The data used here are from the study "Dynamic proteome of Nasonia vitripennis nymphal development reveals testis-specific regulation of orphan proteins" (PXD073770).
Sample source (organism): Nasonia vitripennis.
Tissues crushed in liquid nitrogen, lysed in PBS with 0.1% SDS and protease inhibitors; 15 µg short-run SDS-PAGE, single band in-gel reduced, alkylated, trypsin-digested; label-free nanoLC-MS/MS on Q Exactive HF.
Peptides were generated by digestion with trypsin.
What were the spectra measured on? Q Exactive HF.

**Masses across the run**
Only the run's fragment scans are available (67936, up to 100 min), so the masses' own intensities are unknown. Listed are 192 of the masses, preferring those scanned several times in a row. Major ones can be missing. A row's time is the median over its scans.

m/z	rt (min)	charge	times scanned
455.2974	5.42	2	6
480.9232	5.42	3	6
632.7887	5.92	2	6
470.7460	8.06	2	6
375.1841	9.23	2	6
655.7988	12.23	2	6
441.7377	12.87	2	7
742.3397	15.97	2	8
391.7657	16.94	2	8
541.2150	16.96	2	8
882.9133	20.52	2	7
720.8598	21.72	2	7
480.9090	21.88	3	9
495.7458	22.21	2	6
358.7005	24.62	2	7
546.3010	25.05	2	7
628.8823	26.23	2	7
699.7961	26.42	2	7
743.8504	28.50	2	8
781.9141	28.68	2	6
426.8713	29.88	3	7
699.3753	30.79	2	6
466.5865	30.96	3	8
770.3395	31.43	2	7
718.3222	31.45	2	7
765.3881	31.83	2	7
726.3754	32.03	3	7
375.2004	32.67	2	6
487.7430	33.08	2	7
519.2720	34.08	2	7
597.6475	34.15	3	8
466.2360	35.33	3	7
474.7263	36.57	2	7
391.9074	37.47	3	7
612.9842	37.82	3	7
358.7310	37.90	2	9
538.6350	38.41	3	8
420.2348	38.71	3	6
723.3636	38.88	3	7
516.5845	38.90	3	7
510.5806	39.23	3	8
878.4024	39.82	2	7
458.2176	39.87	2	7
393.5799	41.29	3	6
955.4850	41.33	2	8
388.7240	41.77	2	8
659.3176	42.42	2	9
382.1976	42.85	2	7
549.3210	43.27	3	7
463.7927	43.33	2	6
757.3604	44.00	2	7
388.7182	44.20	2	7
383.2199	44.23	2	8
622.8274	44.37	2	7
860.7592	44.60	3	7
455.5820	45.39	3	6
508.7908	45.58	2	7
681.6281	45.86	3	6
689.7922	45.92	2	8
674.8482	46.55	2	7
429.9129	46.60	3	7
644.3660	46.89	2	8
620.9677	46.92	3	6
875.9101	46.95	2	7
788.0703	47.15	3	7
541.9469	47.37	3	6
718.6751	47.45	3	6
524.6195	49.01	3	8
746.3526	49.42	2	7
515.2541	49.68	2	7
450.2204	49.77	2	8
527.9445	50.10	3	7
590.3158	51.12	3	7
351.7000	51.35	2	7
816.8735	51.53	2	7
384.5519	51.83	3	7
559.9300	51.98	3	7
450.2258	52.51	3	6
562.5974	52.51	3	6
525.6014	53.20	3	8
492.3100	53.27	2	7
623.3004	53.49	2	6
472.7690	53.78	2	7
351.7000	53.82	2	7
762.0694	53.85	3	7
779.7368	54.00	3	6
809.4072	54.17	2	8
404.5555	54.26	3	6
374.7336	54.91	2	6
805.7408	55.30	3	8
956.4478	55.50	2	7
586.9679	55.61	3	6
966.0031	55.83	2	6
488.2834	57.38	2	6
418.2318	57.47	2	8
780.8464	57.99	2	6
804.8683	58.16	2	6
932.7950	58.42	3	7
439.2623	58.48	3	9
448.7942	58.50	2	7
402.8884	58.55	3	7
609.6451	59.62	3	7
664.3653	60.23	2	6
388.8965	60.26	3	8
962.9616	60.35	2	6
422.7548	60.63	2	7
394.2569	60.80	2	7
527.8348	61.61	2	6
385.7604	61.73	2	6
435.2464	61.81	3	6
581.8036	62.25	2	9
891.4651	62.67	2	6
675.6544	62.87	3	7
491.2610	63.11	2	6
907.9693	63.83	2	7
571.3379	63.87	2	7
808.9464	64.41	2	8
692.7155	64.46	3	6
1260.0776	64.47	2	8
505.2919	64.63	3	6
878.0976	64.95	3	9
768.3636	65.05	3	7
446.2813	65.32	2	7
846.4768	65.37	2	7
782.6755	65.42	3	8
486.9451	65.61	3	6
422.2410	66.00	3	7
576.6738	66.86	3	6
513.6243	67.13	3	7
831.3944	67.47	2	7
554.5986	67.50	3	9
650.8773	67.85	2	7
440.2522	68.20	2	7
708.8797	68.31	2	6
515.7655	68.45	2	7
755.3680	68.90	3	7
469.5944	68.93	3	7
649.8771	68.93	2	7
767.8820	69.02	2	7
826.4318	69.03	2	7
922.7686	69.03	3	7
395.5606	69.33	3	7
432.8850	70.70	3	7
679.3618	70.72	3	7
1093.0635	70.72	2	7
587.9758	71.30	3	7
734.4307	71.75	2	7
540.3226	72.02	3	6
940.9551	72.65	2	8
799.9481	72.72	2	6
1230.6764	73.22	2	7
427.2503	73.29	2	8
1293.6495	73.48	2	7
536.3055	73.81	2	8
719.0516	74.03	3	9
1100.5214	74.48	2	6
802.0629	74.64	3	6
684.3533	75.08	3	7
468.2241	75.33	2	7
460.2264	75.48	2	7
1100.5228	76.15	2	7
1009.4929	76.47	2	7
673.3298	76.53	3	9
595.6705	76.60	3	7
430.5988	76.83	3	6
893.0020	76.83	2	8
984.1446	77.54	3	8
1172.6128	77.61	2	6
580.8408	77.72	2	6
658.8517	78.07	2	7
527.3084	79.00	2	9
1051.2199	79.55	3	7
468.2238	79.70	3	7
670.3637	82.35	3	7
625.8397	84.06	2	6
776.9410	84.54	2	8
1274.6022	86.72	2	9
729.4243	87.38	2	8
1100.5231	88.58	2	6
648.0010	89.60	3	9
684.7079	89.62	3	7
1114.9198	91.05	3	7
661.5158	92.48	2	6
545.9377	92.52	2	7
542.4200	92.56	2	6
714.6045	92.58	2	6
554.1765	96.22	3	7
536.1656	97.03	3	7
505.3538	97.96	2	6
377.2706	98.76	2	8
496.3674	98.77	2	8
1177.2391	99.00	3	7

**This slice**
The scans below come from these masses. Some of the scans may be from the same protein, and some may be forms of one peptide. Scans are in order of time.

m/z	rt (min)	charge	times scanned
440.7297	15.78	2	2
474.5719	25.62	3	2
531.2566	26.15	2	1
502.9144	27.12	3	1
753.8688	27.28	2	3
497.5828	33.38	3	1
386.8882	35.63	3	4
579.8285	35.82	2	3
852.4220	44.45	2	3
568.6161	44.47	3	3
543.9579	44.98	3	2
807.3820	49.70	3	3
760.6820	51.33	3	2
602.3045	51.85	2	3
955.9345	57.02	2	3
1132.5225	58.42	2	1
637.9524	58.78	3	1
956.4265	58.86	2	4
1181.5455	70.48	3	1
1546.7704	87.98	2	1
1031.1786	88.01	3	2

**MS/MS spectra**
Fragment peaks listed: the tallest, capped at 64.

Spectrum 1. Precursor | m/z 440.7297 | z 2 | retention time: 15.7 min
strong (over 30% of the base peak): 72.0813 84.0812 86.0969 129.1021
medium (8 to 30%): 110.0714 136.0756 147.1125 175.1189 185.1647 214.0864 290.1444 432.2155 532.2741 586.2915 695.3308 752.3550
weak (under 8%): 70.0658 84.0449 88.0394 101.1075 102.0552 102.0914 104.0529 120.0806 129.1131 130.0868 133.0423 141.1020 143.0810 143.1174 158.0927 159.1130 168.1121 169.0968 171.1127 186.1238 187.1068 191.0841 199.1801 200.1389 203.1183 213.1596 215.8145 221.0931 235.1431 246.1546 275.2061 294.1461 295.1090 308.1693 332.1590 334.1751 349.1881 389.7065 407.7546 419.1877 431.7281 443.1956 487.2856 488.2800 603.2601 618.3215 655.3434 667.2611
Sequence: KGYLEDR - 99%
From: Glutamine synthetase (A0A7M7T9S9)
What each peak is: 84.0449 imm. E-H2O, 84.0812 imm. K-NH3, 86.0969 imm. L/I, 88.0394 imm. D, 101.1075 a1, 102.0552 imm. E, 129.1131 imm. R, 136.0756 imm. Y, 158.0927 y1-NH3, 168.1121 b2-H2O, 169.0968 b2-NH3, 175.1189 y1, 186.1238 b2, 290.1444 y2, 332.1590 b3-NH3, 334.1751 GYL internal, 349.1881 b3, 419.1877 y3, 431.7281 p-H2O²⁺, 432.2155 p-NH3²⁺, 532.2741 y4, 695.3308 y5, 752.3550 y6

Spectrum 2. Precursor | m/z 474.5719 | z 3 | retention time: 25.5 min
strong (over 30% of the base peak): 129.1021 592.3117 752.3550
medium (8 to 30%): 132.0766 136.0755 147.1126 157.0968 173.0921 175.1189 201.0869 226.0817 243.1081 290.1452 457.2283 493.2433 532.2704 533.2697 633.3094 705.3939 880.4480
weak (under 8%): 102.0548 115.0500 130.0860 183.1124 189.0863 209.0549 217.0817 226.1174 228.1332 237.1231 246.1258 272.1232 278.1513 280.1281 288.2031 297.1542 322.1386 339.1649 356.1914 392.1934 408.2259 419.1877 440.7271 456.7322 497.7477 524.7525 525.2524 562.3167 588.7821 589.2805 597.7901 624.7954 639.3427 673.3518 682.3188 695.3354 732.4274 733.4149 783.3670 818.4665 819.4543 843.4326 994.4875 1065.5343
Relative to scan 1, the neutral mass is about 541.25 Da heavier. Shared peaks include that scan's y1, y2, y3, y4, y5 and y6.
Sequence: GVAEANKGYLEDR - 99%
From: Glutamine synthetase (A0A7M7T9S9)
What each peak is: 102.0548 imm. E, 129.1021 a2, 136.0755 imm. Y, 157.0968 b2, 173.0921 AE-CO internal, 175.1189 y1, 201.0869 AE internal, 228.1332 b3, 272.1232 AEA internal, 290.1452 y2, 339.1649 b4-H2O, 419.1877 y3, 440.7271 y7²⁺, 497.7477 y8²⁺, 524.7525 y9-NH3²⁺, 525.2524 y9-NH3²⁺ isotope, 532.2704 y4, 533.2697 y9²⁺, 588.7821 y10-H2O²⁺, 589.2805 y10-NH3²⁺, 597.7901 y10²⁺, 624.7954 y11-NH3²⁺, 633.3094 y11²⁺, 695.3354 y5, 752.3550 y6, 880.4480 y7, 994.4875 y8, 1065.5343 y9
Probable co-eluting peptide: NQLVTNMK, 2+, precursor 474.25. Ions: 147.1126 y1, 243.1081 b2, 278.1513 y2, 356.1914 b3, 392.1934 y3, 493.2433 y4, 592.3117 y5, 705.3939 y6

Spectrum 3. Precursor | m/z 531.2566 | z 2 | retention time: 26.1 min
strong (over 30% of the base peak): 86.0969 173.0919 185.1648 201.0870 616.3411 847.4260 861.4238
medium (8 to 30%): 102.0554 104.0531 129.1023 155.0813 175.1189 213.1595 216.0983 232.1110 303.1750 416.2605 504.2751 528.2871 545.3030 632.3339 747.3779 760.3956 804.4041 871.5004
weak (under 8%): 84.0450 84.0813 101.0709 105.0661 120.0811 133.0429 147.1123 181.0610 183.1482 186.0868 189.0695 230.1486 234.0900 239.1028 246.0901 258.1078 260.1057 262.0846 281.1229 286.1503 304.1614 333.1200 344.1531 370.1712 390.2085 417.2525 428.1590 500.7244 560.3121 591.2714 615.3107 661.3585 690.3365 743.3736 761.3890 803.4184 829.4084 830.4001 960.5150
Sequence: AEGGMAEIQR - 99%
From: Glutamine synthetase (A0A7M7T9S9)
What each peak is: 84.0450 imm. E-H2O, 86.0969 imm. L/I, 101.0709 imm. Q, 102.0554 imm. E, 104.0531 imm. M, 173.0919 a2, 175.1189 y1, 189.0695 GM internal, 201.0870 b2, 246.0901 GGM internal, 258.1078 b3, 260.1057 GMA internal, 286.1503 y2-NH3, 303.1750 y2, 416.2605 y3, 428.1590 b5-H2O, 545.3030 y4, 616.3411 y5, 747.3779 y6, 804.4041 y7, 861.4238 y8
Probable co-eluting peptide: VISQQSLER, 2+, precursor 530.29. Ions: 213.1595 b2, 304.1614 y2, 504.2751 y4, 632.3339 y5, 760.3956 y6, 847.4260 y7, 960.5150 y8

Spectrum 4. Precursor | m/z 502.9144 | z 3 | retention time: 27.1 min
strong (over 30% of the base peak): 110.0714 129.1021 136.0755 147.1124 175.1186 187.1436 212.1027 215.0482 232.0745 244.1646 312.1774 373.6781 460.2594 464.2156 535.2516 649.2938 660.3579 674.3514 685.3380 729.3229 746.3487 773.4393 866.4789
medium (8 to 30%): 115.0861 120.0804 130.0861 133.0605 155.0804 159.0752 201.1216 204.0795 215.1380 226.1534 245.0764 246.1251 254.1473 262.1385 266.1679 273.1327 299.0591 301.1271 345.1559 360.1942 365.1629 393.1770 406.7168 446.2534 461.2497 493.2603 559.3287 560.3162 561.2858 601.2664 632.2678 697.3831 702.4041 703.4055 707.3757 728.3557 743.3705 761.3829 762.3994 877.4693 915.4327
Sequence: KAM[Oxidation]LVDSPNAAMDK - 99%
From: Glutamine synthetase (A0A7M7T9S9)
What each peak is: 129.1021 y1-H2O, 130.0861 y1-NH3, 147.1124 y1, 262.1385 y2, 360.1942 M[Oxidation]LV internal, 365.1629 y7-NH3²⁺, 373.6781 y7²⁺, 393.1770 y3, 460.2594 b4, 464.2156 y4, 535.2516 y5, 559.3287 b5, 632.2678 y6-NH3, 649.2938 y6, 674.3514 b6, 697.3831 b7-CH4SO, 729.3229 y7-NH3, 743.3705 b7-H2O, 746.3487 y7, 761.3829 b7

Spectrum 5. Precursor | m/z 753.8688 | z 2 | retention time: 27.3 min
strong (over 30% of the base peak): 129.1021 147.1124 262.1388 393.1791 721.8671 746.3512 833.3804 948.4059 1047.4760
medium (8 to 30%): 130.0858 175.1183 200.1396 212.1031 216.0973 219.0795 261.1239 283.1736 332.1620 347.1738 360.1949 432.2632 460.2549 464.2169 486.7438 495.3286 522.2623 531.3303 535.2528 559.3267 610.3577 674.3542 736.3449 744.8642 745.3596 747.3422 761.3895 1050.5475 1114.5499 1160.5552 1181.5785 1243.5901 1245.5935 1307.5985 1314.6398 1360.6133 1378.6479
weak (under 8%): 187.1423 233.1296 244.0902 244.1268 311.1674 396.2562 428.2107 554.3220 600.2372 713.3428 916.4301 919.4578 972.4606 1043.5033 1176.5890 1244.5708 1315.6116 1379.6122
The same neutral mass as scan 4, at another charge and at about the same time. Recurring here: scan 4's b6, b7, y1, y2, y3, y4, y5 and y7.
Sequence: KAM[Oxidation]LVDSPNAAMDK - 99%
From: Glutamine synthetase (A0A7M7T9S9)
What each peak is: 129.1021 y1-H2O, 130.0858 y1-NH3, 147.1124 y1, 200.1396 b2, 212.1031 PN internal, 219.0795 AM[Oxidation] internal, 233.1296 M[Oxidation]L-CO internal, 244.1268 y2-H2O, 261.1239 M[Oxidation]L internal, 262.1388 y2, 283.1736 b3-CH4SO, 332.1620 AM[Oxidation]L internal, 347.1738 b3, 360.1949 M[Oxidation]LV internal, 393.1791 y3, 432.2632 a4, 460.2549 b4, 464.2169 y4, 486.7438 b9²⁺, 495.3286 b5-CH4SO, 522.2623 b10²⁺, 531.3303 a5, 535.2528 y5, 559.3267 b5, 610.3577 b6-CH4SO, 674.3542 b6, 721.8671 p-CH4SO²⁺, 744.8642 p-H2O²⁺, 745.3596 p-NH3²⁺, 746.3512 y7, 761.3895 b7, 833.3804 y8, 948.4059 y9, 1047.4760 y10, 1114.5499 b11, 1160.5552 y11, 1243.5901 y12-CH4SO, 1245.5935 b12, 1307.5985 y12, 1314.6398 y13-CH4SO, 1360.6133 b13

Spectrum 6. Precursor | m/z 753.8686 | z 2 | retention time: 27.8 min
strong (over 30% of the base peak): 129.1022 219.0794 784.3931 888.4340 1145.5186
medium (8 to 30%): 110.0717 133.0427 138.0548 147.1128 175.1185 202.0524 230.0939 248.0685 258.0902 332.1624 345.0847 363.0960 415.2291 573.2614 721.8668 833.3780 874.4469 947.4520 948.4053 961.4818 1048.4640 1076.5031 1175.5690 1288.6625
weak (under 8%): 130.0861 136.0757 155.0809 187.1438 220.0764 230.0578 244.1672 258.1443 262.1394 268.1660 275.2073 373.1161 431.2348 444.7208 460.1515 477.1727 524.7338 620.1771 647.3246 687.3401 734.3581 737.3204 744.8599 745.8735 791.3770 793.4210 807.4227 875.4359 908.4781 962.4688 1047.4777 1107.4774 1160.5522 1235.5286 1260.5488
Same neutral mass and time as scan 5, whose y2, y8, y9, y10 and y11 are here too. So it is probably the same peptide, though this scan can't settle it alone.
Sequence: unknown

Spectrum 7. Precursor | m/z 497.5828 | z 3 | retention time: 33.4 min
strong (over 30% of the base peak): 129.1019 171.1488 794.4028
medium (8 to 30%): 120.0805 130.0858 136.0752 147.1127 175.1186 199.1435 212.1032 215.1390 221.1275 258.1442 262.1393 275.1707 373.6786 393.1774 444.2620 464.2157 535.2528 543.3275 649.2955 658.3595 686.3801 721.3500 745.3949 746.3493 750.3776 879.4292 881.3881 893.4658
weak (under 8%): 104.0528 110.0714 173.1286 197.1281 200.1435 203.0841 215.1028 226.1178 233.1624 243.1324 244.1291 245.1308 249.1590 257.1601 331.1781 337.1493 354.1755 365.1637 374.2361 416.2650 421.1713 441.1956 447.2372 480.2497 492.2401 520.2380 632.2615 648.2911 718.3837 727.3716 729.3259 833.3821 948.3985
Against scan 4, this peptide measures about 15.99 Da lighter. Shared peaks include scan 4's y1, y2, y3, y4, y5, y6, y7 and y7²⁺. Moved by the same mass: scan 4's b4 to 444.2620, b5 to 543.3275, b6 to 658.3595, b7 to 745.3949.
Sequence: KAMLVDSPNAAMDK - 99%
From: Glutamine synthetase (A0A7M7T9S9)
What each peak is: 104.0528 imm. M, 129.1019 y1-H2O, 130.0858 y1-NH3, 147.1127 y1, 244.1291 y2-H2O, 262.1393 y2, 331.1781 b3, 354.1755 PNAA internal, 365.1637 y7-NH3²⁺, 373.6786 y7²⁺, 393.1774 y3, 416.2650 a4, 444.2620 b4, 464.2157 y4, 535.2528 y5, 543.3275 b5, 632.2615 y6-NH3, 649.2955 y6, 658.3595 b6, 727.3716 b7-H2O, 729.3259 y7-NH3, 745.3949 b7, 746.3493 y7, 833.3821 y8, 948.3985 y9

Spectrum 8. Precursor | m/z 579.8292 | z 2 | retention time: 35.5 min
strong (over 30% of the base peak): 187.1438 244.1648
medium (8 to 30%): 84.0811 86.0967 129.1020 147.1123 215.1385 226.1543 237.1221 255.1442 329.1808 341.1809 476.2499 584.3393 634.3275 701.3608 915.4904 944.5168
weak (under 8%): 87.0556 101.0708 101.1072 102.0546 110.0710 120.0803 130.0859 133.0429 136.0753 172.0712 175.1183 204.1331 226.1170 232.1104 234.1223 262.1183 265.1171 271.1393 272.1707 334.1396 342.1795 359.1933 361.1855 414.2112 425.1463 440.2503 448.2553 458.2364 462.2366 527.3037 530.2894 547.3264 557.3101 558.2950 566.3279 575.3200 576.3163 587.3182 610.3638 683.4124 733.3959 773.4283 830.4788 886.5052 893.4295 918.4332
Sequence: TLNFVPKDPK - 99%
From: Glutamine synthetase (A0A7M7T9S9)
What each peak is: 84.0811 imm. K-NH3, 86.0967 imm. L/I, 87.0556 imm. N, 101.1072 imm. K, 120.0803 imm. F, 129.1020 y1-H2O, 130.0859 y1-NH3, 147.1123 y1, 187.1438 a2, 215.1385 b2, 226.1543 y2-H2O, 234.1223 NF-CO internal, 244.1648 y2, 262.1183 NF internal, 329.1808 b3, 341.1809 y3-H2O, 359.1933 y3, 361.1855 NFV internal, 440.2503 VPKD internal, 448.2553 a4, 458.2364 b4-H2O, 476.2499 b4, 547.3264 a5, 557.3101 b5-H2O, 558.2950 b5-NH3, 566.3279 y5-H2O, 575.3200 b5, 584.3393 y5, 683.4124 y6, 830.4788 y7, 915.4904 b8, 944.5168 y8

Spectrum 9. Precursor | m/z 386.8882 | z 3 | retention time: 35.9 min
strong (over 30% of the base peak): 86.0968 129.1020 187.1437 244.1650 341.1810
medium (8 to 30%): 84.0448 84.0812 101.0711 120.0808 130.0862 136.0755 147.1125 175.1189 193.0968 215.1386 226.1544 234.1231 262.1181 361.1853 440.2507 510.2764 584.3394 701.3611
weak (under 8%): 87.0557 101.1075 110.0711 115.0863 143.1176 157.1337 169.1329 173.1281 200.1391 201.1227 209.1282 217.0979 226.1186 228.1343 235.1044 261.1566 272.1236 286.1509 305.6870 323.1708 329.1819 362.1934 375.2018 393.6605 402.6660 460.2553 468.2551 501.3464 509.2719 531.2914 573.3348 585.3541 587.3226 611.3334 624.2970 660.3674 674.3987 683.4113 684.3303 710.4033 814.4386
The same neutral mass as scan 8, in a different charge state and at about the same time. Shared peaks include that scan's b2, b3, y1, y2, y5 and y6.
Sequence: TLNFVPKDPK - 99%
From: Glutamine synthetase (A0A7M7T9S9)
What each peak is: 84.0812 imm. K-NH3, 86.0968 imm. L/I, 87.0557 imm. N, 101.1075 imm. K, 120.0808 imm. F, 129.1020 y1-H2O, 130.0862 y1-NH3, 147.1125 y1, 187.1437 a2, 200.1391 LN-CO internal, 215.1386 b2, 226.1544 y2-H2O, 228.1343 LN internal, 234.1231 NF-CO internal, 244.1650 y2, 262.1181 NF internal, 329.1819 b3, 341.1810 y3-H2O, 361.1853 NFV internal, 375.2018 LNF internal, 440.2507 VPKD internal, 584.3394 y5, 683.4113 y6

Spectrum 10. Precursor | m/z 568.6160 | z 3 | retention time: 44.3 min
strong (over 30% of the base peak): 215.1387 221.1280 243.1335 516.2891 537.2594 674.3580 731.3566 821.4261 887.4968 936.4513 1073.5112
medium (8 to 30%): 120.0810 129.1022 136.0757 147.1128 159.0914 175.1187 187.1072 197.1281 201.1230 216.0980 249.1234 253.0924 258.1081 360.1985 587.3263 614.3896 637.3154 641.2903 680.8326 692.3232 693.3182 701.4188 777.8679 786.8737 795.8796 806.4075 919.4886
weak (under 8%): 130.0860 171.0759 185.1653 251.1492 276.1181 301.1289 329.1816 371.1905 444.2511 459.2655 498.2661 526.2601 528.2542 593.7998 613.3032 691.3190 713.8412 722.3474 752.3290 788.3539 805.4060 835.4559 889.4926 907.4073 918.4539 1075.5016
Sequence: LETSSIHDFSAGVANR - 99%
From: Glutamine synthetase (A0A7M7T9S9)
What each peak is: 120.0810 imm. F, 175.1187 y1, 201.1230 SI internal, 215.1387 a2, 216.0980 SAG internal, 243.1335 b2, 251.1492 IH internal, 253.0924 HD internal, 258.1081 TSS-H2O internal, 276.1181 TSS internal, 360.1985 y3, 459.2655 y4, 516.2891 y5, 528.2542 y10-H2O²⁺, 537.2594 y10²⁺, 587.3263 y6, 593.7998 y11²⁺, 637.3154 y12²⁺, 674.3580 y7, 680.8326 y13²⁺, 722.3474 y14-H2O²⁺, 731.3566 y14²⁺, 786.8737 y15-H2O²⁺, 795.8796 y15²⁺, 821.4261 y8, 936.4513 y9, 1073.5112 y10

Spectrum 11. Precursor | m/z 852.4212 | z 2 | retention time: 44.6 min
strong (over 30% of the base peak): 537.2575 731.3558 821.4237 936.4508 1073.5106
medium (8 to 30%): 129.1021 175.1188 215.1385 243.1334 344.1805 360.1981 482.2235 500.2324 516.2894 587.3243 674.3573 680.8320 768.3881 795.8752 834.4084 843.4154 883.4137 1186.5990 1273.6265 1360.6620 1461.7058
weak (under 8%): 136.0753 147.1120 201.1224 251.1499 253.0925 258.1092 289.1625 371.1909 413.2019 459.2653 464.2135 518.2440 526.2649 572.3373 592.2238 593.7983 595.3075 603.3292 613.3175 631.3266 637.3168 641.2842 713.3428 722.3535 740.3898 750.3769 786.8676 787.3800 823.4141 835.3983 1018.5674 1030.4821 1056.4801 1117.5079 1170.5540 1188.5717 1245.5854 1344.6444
The same neutral mass as scan 10, at another charge and at about the same time. Recurring here: that scan's y9, y10, y10²⁺, y11²⁺, y12²⁺, y13²⁺, y14²⁺ and y15²⁺.
Sequence: LETSSIHDFSAGVANR - 99%
From: Glutamine synthetase (A0A7M7T9S9)
What each peak is: 175.1188 y1, 201.1224 SI internal, 215.1385 a2, 243.1334 b2, 251.1499 IH internal, 253.0925 HD internal, 289.1625 y2, 344.1805 b3, 360.1981 y3, 413.2019 b4-H2O, 459.2653 y4, 500.2324 b5-H2O, 516.2894 y5, 518.2440 b5, 537.2575 y10²⁺, 587.3243 y6, 593.7983 y11²⁺, 603.3292 a6, 613.3175 b6-H2O, 631.3266 b6, 637.3168 y12²⁺, 674.3573 y7, 680.8320 y13²⁺, 722.3535 y14-H2O²⁺, 731.3558 y14²⁺, 740.3898 a7, 750.3769 b7-H2O, 768.3881 b7, 786.8676 y15-H2O²⁺, 795.8752 y15²⁺, 821.4237 y8, 843.4154 p-H2O²⁺, 883.4137 b8, 936.4508 y9, 1030.4821 b9, 1056.4801 y10-NH3, 1073.5106 y10, 1117.5079 b10, 1186.5990 y11, 1273.6265 y12, 1344.6444 b13, 1360.6620 y13, 1461.7058 y14

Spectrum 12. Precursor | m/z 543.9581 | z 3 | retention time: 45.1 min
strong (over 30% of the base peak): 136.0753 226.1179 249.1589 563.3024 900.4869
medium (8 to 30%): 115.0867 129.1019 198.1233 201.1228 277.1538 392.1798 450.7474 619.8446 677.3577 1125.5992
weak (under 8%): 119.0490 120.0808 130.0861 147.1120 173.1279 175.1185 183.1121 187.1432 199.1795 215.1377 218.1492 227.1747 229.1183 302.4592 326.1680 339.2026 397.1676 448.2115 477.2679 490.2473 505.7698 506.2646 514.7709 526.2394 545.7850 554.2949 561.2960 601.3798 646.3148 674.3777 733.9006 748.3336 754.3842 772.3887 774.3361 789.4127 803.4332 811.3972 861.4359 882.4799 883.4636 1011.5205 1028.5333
Sequence: YLDLPQPSDRVQAK - 99%
From: Glutamine synthetase (A0A7M7T9S9)
What each peak is: 129.1019 y1-H2O, 130.0861 y1-NH3, 136.0753 imm. Y, 147.1120 y1, 198.1233 PQ-CO internal, 201.1228 y2-NH3, 218.1492 y2, 226.1179 PQ internal, 229.1183 LD internal, 249.1589 a2, 277.1538 b2, 326.1680 DLP internal, 339.2026 LPQ internal, 392.1798 b3, 450.7474 y8²⁺, 505.7698 y9-H2O²⁺, 506.2646 y9-NH3²⁺, 514.7709 y9²⁺, 554.2949 y10-H2O²⁺, 563.3024 y10²⁺, 601.3798 y5, 619.8446 y11²⁺, 677.3577 y12²⁺, 733.9006 y13²⁺, 803.4332 y7, 882.4799 y8-H2O, 883.4636 y8-NH3, 900.4869 y8, 1011.5205 y9-NH3, 1125.5992 y10

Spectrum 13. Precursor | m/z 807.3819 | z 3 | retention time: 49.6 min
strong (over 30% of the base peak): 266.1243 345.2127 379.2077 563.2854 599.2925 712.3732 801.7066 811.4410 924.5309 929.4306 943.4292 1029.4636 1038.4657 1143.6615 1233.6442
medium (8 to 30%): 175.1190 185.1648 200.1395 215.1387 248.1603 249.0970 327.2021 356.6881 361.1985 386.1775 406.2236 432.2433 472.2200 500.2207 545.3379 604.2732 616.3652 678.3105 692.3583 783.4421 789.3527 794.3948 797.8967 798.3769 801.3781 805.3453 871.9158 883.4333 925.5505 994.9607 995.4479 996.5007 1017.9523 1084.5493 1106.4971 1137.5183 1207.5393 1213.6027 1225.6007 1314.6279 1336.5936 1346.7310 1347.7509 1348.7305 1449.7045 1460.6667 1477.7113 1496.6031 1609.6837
Sequence: RNDNVLVLC[Carbamidomethyl]ETYHQDMSPTK - 99%
From: Glutamine synthetase (A0A7M7T9S9)
What each peak is: 248.1603 y2, 266.1243 HQ internal, 327.2021 y3-H2O, 345.2127 y3, 356.6881 b6²⁺, 386.1775 b3, 406.2236 b7²⁺, 432.2433 y4, 472.2200 y8²⁺, 500.2207 b4, 563.2854 y5, 599.2925 b5, 604.2732 y10²⁺, 678.3105 y6, 712.3732 b6, 783.4421 a7, 789.3527 y7-NH3, 801.3781 p-H2O³⁺, 801.7066 p-NH3³⁺, 805.3453 y13²⁺, 811.4410 b7, 871.9158 b14²⁺, 924.5309 b8, 929.4306 b15²⁺, 943.4292 y8, 994.9607 b16²⁺, 1029.4636 b17-H2O²⁺, 1038.4657 b17²⁺, 1084.5493 b9, 1106.4971 y9, 1137.5183 b19²⁺, 1207.5393 y10, 1213.6027 b10, 1336.5936 y11, 1449.7045 a12, 1460.6667 b12-NH3, 1477.7113 b12, 1496.6031 y12, 1609.6837 y13

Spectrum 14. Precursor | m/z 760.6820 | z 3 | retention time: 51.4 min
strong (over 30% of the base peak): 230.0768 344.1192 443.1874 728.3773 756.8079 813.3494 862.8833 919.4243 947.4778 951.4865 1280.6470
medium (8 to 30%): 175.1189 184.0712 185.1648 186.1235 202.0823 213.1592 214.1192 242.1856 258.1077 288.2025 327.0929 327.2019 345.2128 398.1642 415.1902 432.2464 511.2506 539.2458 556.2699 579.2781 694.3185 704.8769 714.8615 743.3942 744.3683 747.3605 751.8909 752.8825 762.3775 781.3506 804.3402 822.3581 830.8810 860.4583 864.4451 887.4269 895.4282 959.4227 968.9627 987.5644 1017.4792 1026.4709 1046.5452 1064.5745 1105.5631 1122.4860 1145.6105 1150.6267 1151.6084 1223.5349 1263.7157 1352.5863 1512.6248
Sequence: NDNVLVLC[Carbamidomethyl]ETYHQDM[Oxidation]SPTK - 99%
From: Glutamine synthetase (A0A7M7T9S9)
What each peak is: 185.1648 VL-CO internal, 186.1235 NV-CO internal, 202.0823 a2, 213.1592 VL internal, 214.1192 NV internal, 230.0768 b2, 327.0929 b3-NH3, 327.2019 y3-H2O, 344.1192 b3, 345.2128 y3, 415.1902 a4, 432.2464 y4, 443.1874 b4, 539.2458 b5-NH3, 556.2699 b5, 579.2781 y5, 756.8079 y12²⁺, 781.3506 y13-CH4SO²⁺, 813.3494 y13²⁺, 822.3581 y7, 830.8810 y14-CH4SO²⁺, 862.8833 y14²⁺, 887.4269 y15-CH4SO²⁺, 895.4282 y8-CH4SO, 919.4243 y15²⁺, 959.4227 y8, 968.9627 y16²⁺, 1122.4860 y9, 1223.5349 y10, 1352.5863 y11

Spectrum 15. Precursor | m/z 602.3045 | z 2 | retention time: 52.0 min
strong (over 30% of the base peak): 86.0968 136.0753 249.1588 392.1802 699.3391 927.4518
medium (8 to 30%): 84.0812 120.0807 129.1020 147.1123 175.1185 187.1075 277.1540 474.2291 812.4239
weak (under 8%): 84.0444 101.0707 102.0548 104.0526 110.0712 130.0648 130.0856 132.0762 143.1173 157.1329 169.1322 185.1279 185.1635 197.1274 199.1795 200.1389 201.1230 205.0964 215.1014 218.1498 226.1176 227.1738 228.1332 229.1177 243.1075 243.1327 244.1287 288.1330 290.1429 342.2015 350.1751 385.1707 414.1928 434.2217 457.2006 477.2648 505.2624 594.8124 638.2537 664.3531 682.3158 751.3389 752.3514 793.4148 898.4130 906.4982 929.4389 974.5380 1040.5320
Relative to scan 12, the neutral mass is about 426.26 Da lighter. The peaks in common include scan 12's b2 and b3. Shifted by that mass, divided by the ion's charge: that scan's y5 to 175.1185 (y1 here), y8 to 474.2291 (y4 here), y10 to 699.3391 (y6 here), y10²⁺ to 350.1751 (y6²⁺ here).
Sequence: YLDLPQPSDR - 99%
From: Glutamine synthetase (A0A7M7T9S9)
What each peak is: 84.0444 imm. Q-NH3, 86.0968 imm. L/I, 101.0707 imm. Q, 136.0753 imm. Y, 175.1185 y1, 201.1230 LD-CO internal, 226.1176 PQ internal, 229.1177 LD internal, 249.1588 a2, 277.1540 b2, 290.1429 y2, 342.2015 LDL internal, 350.1751 y6²⁺, 392.1802 b3, 457.2006 y4-NH3, 474.2291 y4, 505.2624 b4, 682.3158 y6-NH3, 699.3391 y6, 812.4239 y7, 927.4518 y8, 1040.5320 y9

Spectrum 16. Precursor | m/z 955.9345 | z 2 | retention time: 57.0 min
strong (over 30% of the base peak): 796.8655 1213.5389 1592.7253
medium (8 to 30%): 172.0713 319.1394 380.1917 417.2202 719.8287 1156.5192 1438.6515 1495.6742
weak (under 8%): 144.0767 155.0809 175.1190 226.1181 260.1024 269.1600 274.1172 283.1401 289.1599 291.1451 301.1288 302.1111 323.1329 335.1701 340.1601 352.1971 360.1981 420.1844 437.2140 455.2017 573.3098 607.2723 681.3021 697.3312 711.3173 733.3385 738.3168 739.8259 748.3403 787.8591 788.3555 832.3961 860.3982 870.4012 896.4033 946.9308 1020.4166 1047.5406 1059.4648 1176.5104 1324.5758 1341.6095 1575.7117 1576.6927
Sequence: NGFPGPQGPYYC[Carbamidomethyl]GVGANR - 99%
From: Glutamine synthetase (A0A7M7T9S9)
What each peak is: 144.0767 a2, 155.0809 PG internal, 172.0713 b2, 175.1190 y1, 226.1181 PQ internal, 283.1401 GPQ internal, 289.1599 y2, 291.1451 a3, 301.1288 b3-H2O, 302.1111 b3-NH3, 319.1394 b3, 340.1601 GPQG internal, 360.1981 y3, 380.1917 PGPQ internal, 417.2202 y4, 437.2140 PGPQG internal, 455.2017 b5-H2O, 573.3098 y6, 607.2723 y11²⁺, 681.3021 b7-NH3, 711.3173 y13-NH3²⁺, 719.8287 y13²⁺, 733.3385 y7, 738.3168 b8-NH3, 739.8259 y14-NH3²⁺, 748.3403 y14²⁺, 788.3555 y15-NH3²⁺, 796.8655 y15²⁺, 870.4012 y16²⁺, 896.4033 y8, 946.9308 p-H2O²⁺, 1059.4648 y9, 1156.5192 y10, 1213.5389 y11, 1324.5758 y12-NH3, 1341.6095 y12, 1438.6515 y13, 1495.6742 y14, 1575.7117 y15-NH3, 1592.7253 y15

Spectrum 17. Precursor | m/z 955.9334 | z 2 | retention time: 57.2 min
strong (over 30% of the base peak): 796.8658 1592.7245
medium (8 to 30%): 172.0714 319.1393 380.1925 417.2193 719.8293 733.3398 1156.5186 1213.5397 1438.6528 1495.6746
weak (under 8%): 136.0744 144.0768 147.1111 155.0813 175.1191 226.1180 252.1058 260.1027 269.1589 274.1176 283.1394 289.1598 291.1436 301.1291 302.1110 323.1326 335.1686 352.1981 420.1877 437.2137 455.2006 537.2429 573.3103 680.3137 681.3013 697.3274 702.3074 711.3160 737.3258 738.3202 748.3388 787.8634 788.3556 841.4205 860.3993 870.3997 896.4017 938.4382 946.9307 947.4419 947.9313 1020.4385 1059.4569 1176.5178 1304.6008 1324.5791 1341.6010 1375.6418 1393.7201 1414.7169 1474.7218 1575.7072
Same precursor as scan 16 and at about the same time. Recurring here: that scan's y12, y13, y13²⁺, y14, y14²⁺, y15, y15²⁺ and y16²⁺.
Sequence: NGFPGPQGPYYC[Carbamidomethyl]GVGANR - 99%
From: Glutamine synthetase (A0A7M7T9S9)
What each peak is: 136.0744 imm. Y, 144.0768 a2, 155.0813 PG internal, 172.0714 b2, 175.1191 y1, 226.1180 PQ internal, 283.1394 GPQ internal, 289.1598 y2, 291.1436 a3, 301.1291 b3-H2O, 302.1110 b3-NH3, 319.1393 b3, 380.1925 PGPQ internal, 417.2193 y4, 437.2137 PGPQG internal, 455.2006 b5-H2O, 573.3103 y6, 680.3137 b7-H2O, 681.3013 b7-NH3, 711.3160 y13-NH3²⁺, 719.8293 y13²⁺, 733.3398 y7, 738.3202 b8-NH3, 748.3388 y14²⁺, 788.3556 y15-NH3²⁺, 796.8658 y15²⁺, 870.3997 y16²⁺, 896.4017 y8, 946.9307 p-H2O²⁺, 1059.4569 y9, 1156.5186 y10, 1213.5397 y11, 1324.5791 y12-NH3, 1341.6010 y12, 1438.6528 y13, 1495.6746 y14, 1575.7072 y15-NH3, 1592.7245 y15

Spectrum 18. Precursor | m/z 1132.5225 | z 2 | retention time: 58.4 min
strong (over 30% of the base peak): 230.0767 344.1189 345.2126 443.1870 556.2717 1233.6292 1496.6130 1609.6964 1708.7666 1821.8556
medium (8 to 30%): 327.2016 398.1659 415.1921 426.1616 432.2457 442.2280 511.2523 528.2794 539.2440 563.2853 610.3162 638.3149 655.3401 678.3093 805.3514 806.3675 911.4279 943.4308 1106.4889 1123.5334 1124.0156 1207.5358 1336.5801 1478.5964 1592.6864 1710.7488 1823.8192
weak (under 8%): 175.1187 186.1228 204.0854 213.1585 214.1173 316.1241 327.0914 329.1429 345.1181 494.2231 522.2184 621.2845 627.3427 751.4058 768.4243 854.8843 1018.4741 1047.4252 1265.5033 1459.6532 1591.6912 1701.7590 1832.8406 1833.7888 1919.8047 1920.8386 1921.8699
Compared with scan 14, this peptide measures about 15.99 Da lighter. Shared peaks include scan 14's b2, b3, b4, b5, y3 and y4. Shifted by that mass: that scan's y5 to 563.2853, y7 to 806.3675, y8 to 943.4308, y9 to 1106.4889, y10 to 1207.5358.
Sequence: NDNVLVLC[Carbamidomethyl]ETYHQDMSPTK - 99%
From: Glutamine synthetase (A0A7M7T9S9)
What each peak is: 186.1228 NV-CO internal, 213.1585 VL internal, 214.1173 NV internal, 230.0767 b2, 316.1241 a3, 327.0914 b3-NH3, 327.2016 y3-H2O, 329.1429 DNV internal, 344.1189 b3, 345.2126 y3, 415.1921 a4, 426.1616 b4-NH3, 432.2457 y4, 442.2280 DNVL internal, 443.1870 b4, 528.2794 a5, 539.2440 b5-NH3, 556.2717 b5, 563.2853 y5, 627.3427 a6, 638.3149 b6-NH3, 655.3401 b6, 678.3093 y6, 768.4243 b7, 805.3514 y13²⁺, 806.3675 y7, 854.8843 y14²⁺, 911.4279 y15²⁺, 943.4308 y8, 1106.4889 y9, 1124.0156 p-NH3²⁺, 1207.5358 y10, 1336.5801 y11, 1478.5964 y12-H2O, 1496.6130 y12, 1591.6912 y13-H2O, 1592.6864 y13-H2O isotope, 1609.6964 y13, 1701.7590 b14, 1708.7666 y14, 1821.8556 y15, 1919.8047 b16

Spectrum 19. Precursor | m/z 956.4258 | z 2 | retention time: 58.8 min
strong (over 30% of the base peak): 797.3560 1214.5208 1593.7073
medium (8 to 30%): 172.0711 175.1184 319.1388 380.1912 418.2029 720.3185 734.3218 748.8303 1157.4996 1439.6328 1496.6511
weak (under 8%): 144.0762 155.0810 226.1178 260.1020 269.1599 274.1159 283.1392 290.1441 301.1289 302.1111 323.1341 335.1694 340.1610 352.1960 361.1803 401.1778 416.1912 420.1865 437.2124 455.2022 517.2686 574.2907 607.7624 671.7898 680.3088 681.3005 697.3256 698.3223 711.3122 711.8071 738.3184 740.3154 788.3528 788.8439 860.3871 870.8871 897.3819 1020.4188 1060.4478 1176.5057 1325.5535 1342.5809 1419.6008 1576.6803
Compared with scan 16, the neutral mass is about 0.98 Da heavier. Recurring here: scan 16's b2, b3 and y1. Shifted by that mass: scan 16's y2 to 290.1441, y3 to 361.1803, y4 to 418.2029, y6 to 574.2907, y7 to 734.3218.
Sequence: NGFPGPQGPYYC[Carbamidomethyl]GVGAN[Deamidated]R - 99%
From: Glutamine synthetase (A0A7M7T9S9)
What each peak is: 144.0762 a2, 155.0810 PG internal, 172.0711 b2, 175.1184 y1, 226.1178 PQ internal, 283.1392 GPQ internal, 290.1441 y2, 301.1289 b3-H2O, 302.1111 b3-NH3, 319.1388 b3, 340.1610 GPQG internal, 361.1803 y3, 380.1912 PGPQ internal, 401.1778 y4-NH3, 416.1912 b4, 418.2029 y4, 437.2124 PGPQG internal, 455.2022 b5-H2O, 517.2686 y5, 574.2907 y6, 607.7624 y11²⁺, 671.7898 y12²⁺, 680.3088 b7-H2O, 681.3005 b7-NH3, 698.3223 b7, 711.8071 y13-NH3²⁺, 720.3185 y13²⁺, 734.3218 y7, 738.3184 b8-NH3, 740.3154 y14-NH3²⁺, 748.8303 y14²⁺, 788.8439 y15-NH3²⁺, 797.3560 y15²⁺, 870.8871 y16²⁺, 897.3819 y8, 1060.4478 y9, 1157.4996 y10, 1214.5208 y11, 1325.5535 y12-NH3, 1342.5809 y12, 1439.6328 y13, 1496.6511 y14, 1576.6803 y15-NH3, 1593.7073 y15

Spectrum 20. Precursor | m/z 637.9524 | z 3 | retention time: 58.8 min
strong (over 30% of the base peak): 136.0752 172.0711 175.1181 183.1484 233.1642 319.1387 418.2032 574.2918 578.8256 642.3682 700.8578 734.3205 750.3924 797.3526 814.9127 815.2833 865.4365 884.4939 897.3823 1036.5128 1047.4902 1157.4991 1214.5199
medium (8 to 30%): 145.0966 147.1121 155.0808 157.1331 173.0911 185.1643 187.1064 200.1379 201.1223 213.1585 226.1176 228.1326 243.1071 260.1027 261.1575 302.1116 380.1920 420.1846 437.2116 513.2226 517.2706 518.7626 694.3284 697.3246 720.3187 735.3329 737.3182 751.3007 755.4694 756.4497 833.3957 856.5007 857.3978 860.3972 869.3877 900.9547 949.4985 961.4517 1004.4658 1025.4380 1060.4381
The same neutral mass as scan 19, at another charge and at about the same time. Recurring here: scan 19's y6, y7, y8, y9, y10, y11, y13²⁺ and y15²⁺.
Sequence: NGFPGPQGPYYC[Carbamidomethyl]GVGAN[Deamidated]R - 95%
From: Glutamine synthetase (A0A7M7T9S9)
What each peak is: 136.0752 imm. Y, 172.0711 b2, 175.1181 y1, 228.1326 VGA internal, 302.1116 b3-NH3, 319.1387 b3, 380.1920 PGPQ internal, 418.2032 y4, 437.2116 PGPQG internal, 517.2706 y5, 574.2918 y6, 720.3187 y13²⁺, 734.3205 y7, 797.3526 y15²⁺, 897.3823 y8, 1060.4381 y9, 1157.4991 y10, 1214.5199 y11

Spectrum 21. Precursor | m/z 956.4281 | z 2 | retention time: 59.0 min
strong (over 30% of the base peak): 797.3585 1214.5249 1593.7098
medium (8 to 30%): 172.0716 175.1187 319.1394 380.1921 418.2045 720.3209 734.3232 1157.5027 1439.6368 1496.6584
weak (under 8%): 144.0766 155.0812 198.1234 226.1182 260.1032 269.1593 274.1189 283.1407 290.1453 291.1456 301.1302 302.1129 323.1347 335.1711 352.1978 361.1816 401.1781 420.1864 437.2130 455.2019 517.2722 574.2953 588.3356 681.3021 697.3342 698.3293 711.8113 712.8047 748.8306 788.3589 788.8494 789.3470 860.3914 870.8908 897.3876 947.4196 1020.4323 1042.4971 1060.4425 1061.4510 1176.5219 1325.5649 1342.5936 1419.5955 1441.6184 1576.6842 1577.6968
The same precursor as scan 19 and at about the same time. The peaks in common include scan 19's y12, y13, y13²⁺, y14, y14²⁺, y15, y15²⁺ and y16²⁺.
Sequence: NGFPGPQGPYYC[Carbamidomethyl]GVGAN[Deamidated]R - 99%
From: Glutamine synthetase (A0A7M7T9S9)
What each peak is: 144.0766 a2, 155.0812 PG internal, 172.0716 b2, 175.1187 y1, 198.1234 PQ-CO internal, 226.1182 PQ internal, 283.1407 GPQ internal, 290.1453 y2, 291.1456 a3, 301.1302 b3-H2O, 302.1129 b3-NH3, 319.1394 b3, 361.1816 y3, 380.1921 PGPQ internal, 401.1781 y4-NH3, 418.2045 y4, 437.2130 PGPQG internal, 455.2019 b5-H2O, 517.2722 y5, 574.2953 y6, 681.3021 b7-NH3, 698.3293 b7, 711.8113 y13-NH3²⁺, 720.3209 y13²⁺, 734.3232 y7, 748.8306 y14²⁺, 788.8494 y15-NH3²⁺, 789.3470 y15-NH3²⁺ isotope, 797.3585 y15²⁺, 870.8908 y16²⁺, 897.3876 y8, 947.4196 p-H2O²⁺, 1060.4425 y9, 1061.4510 y9 isotope, 1157.5027 y10, 1214.5249 y11, 1325.5649 y12-NH3, 1342.5936 y12, 1439.6368 y13, 1496.6584 y14, 1576.6842 y15-NH3, 1577.6968 y15-NH3 isotope, 1593.7098 y15

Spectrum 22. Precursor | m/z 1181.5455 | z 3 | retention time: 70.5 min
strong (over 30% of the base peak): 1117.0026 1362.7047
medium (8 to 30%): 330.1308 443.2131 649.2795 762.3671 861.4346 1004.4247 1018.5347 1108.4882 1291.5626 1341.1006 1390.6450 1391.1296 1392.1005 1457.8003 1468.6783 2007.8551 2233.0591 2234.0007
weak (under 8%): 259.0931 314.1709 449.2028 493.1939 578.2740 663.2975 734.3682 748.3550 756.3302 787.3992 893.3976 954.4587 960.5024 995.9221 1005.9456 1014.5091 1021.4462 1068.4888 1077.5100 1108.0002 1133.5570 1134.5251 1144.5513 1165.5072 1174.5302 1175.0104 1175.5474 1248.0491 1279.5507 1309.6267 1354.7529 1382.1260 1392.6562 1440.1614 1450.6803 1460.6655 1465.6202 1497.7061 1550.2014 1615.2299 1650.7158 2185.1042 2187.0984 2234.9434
Sequence: IAEEYGVVVSFDPKPMEGQWNGSGAHC[Carbamidomethyl]NFSTK as its M+1 isotope - 99%
From: Glutamine synthetase (A0A7M7T9S9)
What each peak is: 259.0931 EE internal, 314.1709 b3, 330.1308 AEE internal, 443.2131 b4, 449.2028 EYGV internal, 493.1939 AEEY internal, 663.2975 b6, 734.3682 a7, 756.3302 y6, 762.3671 b7, 861.4346 b8, 893.3976 y7, 960.5024 b9, 995.9221 y18-NH3²⁺, 1004.4247 y18²⁺, 1021.4462 y9, 1068.4888 y19²⁺, 1108.0002 y20-H2O²⁺, 1108.4882 y10, 1117.0026 y20²⁺, 1165.5072 y11, 1174.5302 y21²⁺, 1175.5474 p-NH3³⁺, 1248.0491 y22²⁺, 1279.5507 y12, 1291.5626 y23²⁺, 1309.6267 b12, 1341.1006 y24²⁺, 1382.1260 y25-NH3²⁺, 1390.6450 y25²⁺, 1440.1614 y26²⁺, 1465.6202 y13, 1468.6783 y27²⁺, 1550.2014 y28²⁺, 1650.7158 y15, 2007.8551 y18

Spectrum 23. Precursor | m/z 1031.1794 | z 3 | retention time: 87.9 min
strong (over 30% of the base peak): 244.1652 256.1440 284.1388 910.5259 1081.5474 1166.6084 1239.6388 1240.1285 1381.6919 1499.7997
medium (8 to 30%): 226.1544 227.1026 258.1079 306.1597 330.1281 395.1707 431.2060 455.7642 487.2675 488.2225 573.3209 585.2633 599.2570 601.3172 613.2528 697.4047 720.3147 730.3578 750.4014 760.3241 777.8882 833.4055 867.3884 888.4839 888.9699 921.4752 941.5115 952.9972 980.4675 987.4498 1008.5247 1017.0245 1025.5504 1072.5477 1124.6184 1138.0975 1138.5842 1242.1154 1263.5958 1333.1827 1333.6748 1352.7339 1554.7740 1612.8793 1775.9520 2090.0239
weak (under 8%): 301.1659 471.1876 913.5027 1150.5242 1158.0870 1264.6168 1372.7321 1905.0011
Sequence: AEEPWFGIEQEYIFLDVDGRPLGWPK - 99%
From: Glutamine synthetase (A0A7M7T9S9)
What each peak is: 226.1544 y2-H2O, 227.1026 EP internal, 244.1652 y2, 256.1440 PW-CO internal, 258.1079 EQ internal, 284.1388 PW internal, 330.1281 b3, 431.2060 PWF internal, 455.7642 y8²⁺, 487.2675 y4, 585.2633 a5, 613.2528 b5, 697.4047 y6, 730.3578 PWFGIE internal, 750.4014 y13²⁺, 760.3241 b6, 888.4839 y15²⁺, 910.5259 y8, 921.4752 y23³⁺, 952.9972 y16²⁺, 1008.5247 y9-NH3, 1017.0245 y17²⁺, 1025.5504 y9, 1072.5477 y18-H2O²⁺, 1081.5474 y18²⁺, 1124.6184 y10, 1138.0975 y19²⁺, 1158.0870 y20-NH3²⁺, 1166.6084 y20²⁺, 1239.6388 y11, 1240.1285 y21²⁺, 1333.1827 y22²⁺, 1333.6748 y22²⁺ isotope, 1352.7339 y12, 1381.6919 y23²⁺, 1499.7997 y13, 1612.8793 y14, 1775.9520 y15, 1905.0011 y16

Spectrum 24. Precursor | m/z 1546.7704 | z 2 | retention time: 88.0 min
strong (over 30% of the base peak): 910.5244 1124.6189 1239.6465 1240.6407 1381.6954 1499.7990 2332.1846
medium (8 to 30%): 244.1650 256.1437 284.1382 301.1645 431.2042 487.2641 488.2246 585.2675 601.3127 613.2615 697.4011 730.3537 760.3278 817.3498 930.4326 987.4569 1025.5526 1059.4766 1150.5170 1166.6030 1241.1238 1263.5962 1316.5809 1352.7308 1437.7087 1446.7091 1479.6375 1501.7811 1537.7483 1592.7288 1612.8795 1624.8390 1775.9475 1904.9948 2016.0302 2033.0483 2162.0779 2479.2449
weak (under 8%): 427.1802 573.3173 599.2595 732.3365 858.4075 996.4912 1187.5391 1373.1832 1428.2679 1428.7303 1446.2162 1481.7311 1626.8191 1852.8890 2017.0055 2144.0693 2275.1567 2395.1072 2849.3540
Sequence: AEEPWFGIEQEYIFLDVDGRPLGWPK as its M+1 isotope - 99%
From: Glutamine synthetase (A0A7M7T9S9)
What each peak is: 244.1650 y2, 256.1437 PW-CO internal, 284.1382 PW internal, 427.1802 b4, 431.2042 PWF internal, 487.2641 y4, 488.2246 PWFG internal, 585.2675 a5, 601.3127 PWFGI internal, 613.2615 b5, 697.4011 y6, 730.3537 PWFGIE internal, 732.3365 a6, 760.3278 b6, 817.3498 b7, 910.5244 y8, 930.4326 b8, 1025.5526 y9, 1059.4766 b9, 1124.6189 y10, 1166.6030 y20²⁺, 1187.5391 b10, 1239.6465 y11, 1240.6407 y11 isotope, 1316.5809 b11, 1352.7308 y12, 1373.1832 y23-NH3²⁺, 1381.6954 y23²⁺, 1437.7087 y24-NH3²⁺, 1446.2162 y24²⁺, 1446.7091 y24²⁺ isotope, 1479.6375 b12, 1499.7990 y13, 1537.7483 p-NH3²⁺, 1592.7288 b13, 1612.8795 y14, 1775.9475 y15, 1852.8890 b15, 1904.9948 y16, 2016.0302 y17-NH3, 2033.0483 y17, 2144.0693 y18-H2O, 2162.0779 y18, 2275.1567 y19, 2332.1846 y20, 2395.1072 b20, 2479.2449 y21

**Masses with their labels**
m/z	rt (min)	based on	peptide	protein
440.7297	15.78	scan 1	KGYLEDR	Glutamine synthetase (A0A7M7T9S9)
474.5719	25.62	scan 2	GVAEANKGYLEDR	Glutamine synthetase (A0A7M7T9S9)
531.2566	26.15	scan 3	AEGGMAEIQR	Glutamine synthetase (A0A7M7T9S9)
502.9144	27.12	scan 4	KAM[Oxidation]LVDSPNAAMDK	Glutamine synthetase (A0A7M7T9S9)
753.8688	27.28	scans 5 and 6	KAM[Oxidation]LVDSPNAAMDK	Glutamine synthetase (A0A7M7T9S9)
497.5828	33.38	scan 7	KAMLVDSPNAAMDK	Glutamine synthetase (A0A7M7T9S9)
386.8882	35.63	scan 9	TLNFVPKDPK	Glutamine synthetase (A0A7M7T9S9)
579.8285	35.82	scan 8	TLNFVPKDPK	Glutamine synthetase (A0A7M7T9S9)
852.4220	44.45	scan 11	LETSSIHDFSAGVANR	Glutamine synthetase (A0A7M7T9S9)
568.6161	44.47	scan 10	LETSSIHDFSAGVANR	Glutamine synthetase (A0A7M7T9S9)
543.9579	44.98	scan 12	YLDLPQPSDRVQAK	Glutamine synthetase (A0A7M7T9S9)
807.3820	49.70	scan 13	RNDNVLVLC[Carbamidomethyl]ETYHQDMSPTK	Glutamine synthetase (A0A7M7T9S9)
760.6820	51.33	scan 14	NDNVLVLC[Carbamidomethyl]ETYHQDM[Oxidation]SPTK	Glutamine synthetase (A0A7M7T9S9)
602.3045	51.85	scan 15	YLDLPQPSDR	Glutamine synthetase (A0A7M7T9S9)
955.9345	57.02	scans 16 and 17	NGFPGPQGPYYC[Carbamidomethyl]GVGANR	Glutamine synthetase (A0A7M7T9S9)
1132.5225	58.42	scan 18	NDNVLVLC[Carbamidomethyl]ETYHQDMSPTK	Glutamine synthetase (A0A7M7T9S9)
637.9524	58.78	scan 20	NGFPGPQGPYYC[Carbamidomethyl]GVGAN[Deamidated]R	Glutamine synthetase (A0A7M7T9S9)
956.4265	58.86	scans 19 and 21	NGFPGPQGPYYC[Carbamidomethyl]GVGAN[Deamidated]R	Glutamine synthetase (A0A7M7T9S9)
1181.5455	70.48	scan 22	IAEEYGVVVSFDPKPMEGQWNGSGAHC[Carbamidomethyl]NFSTK as its M+1 isotope	Glutamine synthetase (A0A7M7T9S9)
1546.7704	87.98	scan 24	AEEPWFGIEQEYIFLDVDGRPLGWPK as its M+1 isotope	Glutamine synthetase (A0A7M7T9S9)
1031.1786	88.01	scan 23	AEEPWFGIEQEYIFLDVDGRPLGWPK	Glutamine synthetase (A0A7M7T9S9)

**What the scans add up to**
- Scans 1, 2, 3, 4, 5, 7, 8, 9, 10, 11, 12, 13, 14, 15, 16, 17, 18, 19, 20, 21, 22, 23 and 24: 13 peptides of Glutamine synthetase (A0A7M7T9S9). These scans cover residues 41-54, 60-73, 90-99, 135-154, 170-213, 272-303, 307-316, 348-363 and 372-384 of its 407 residues.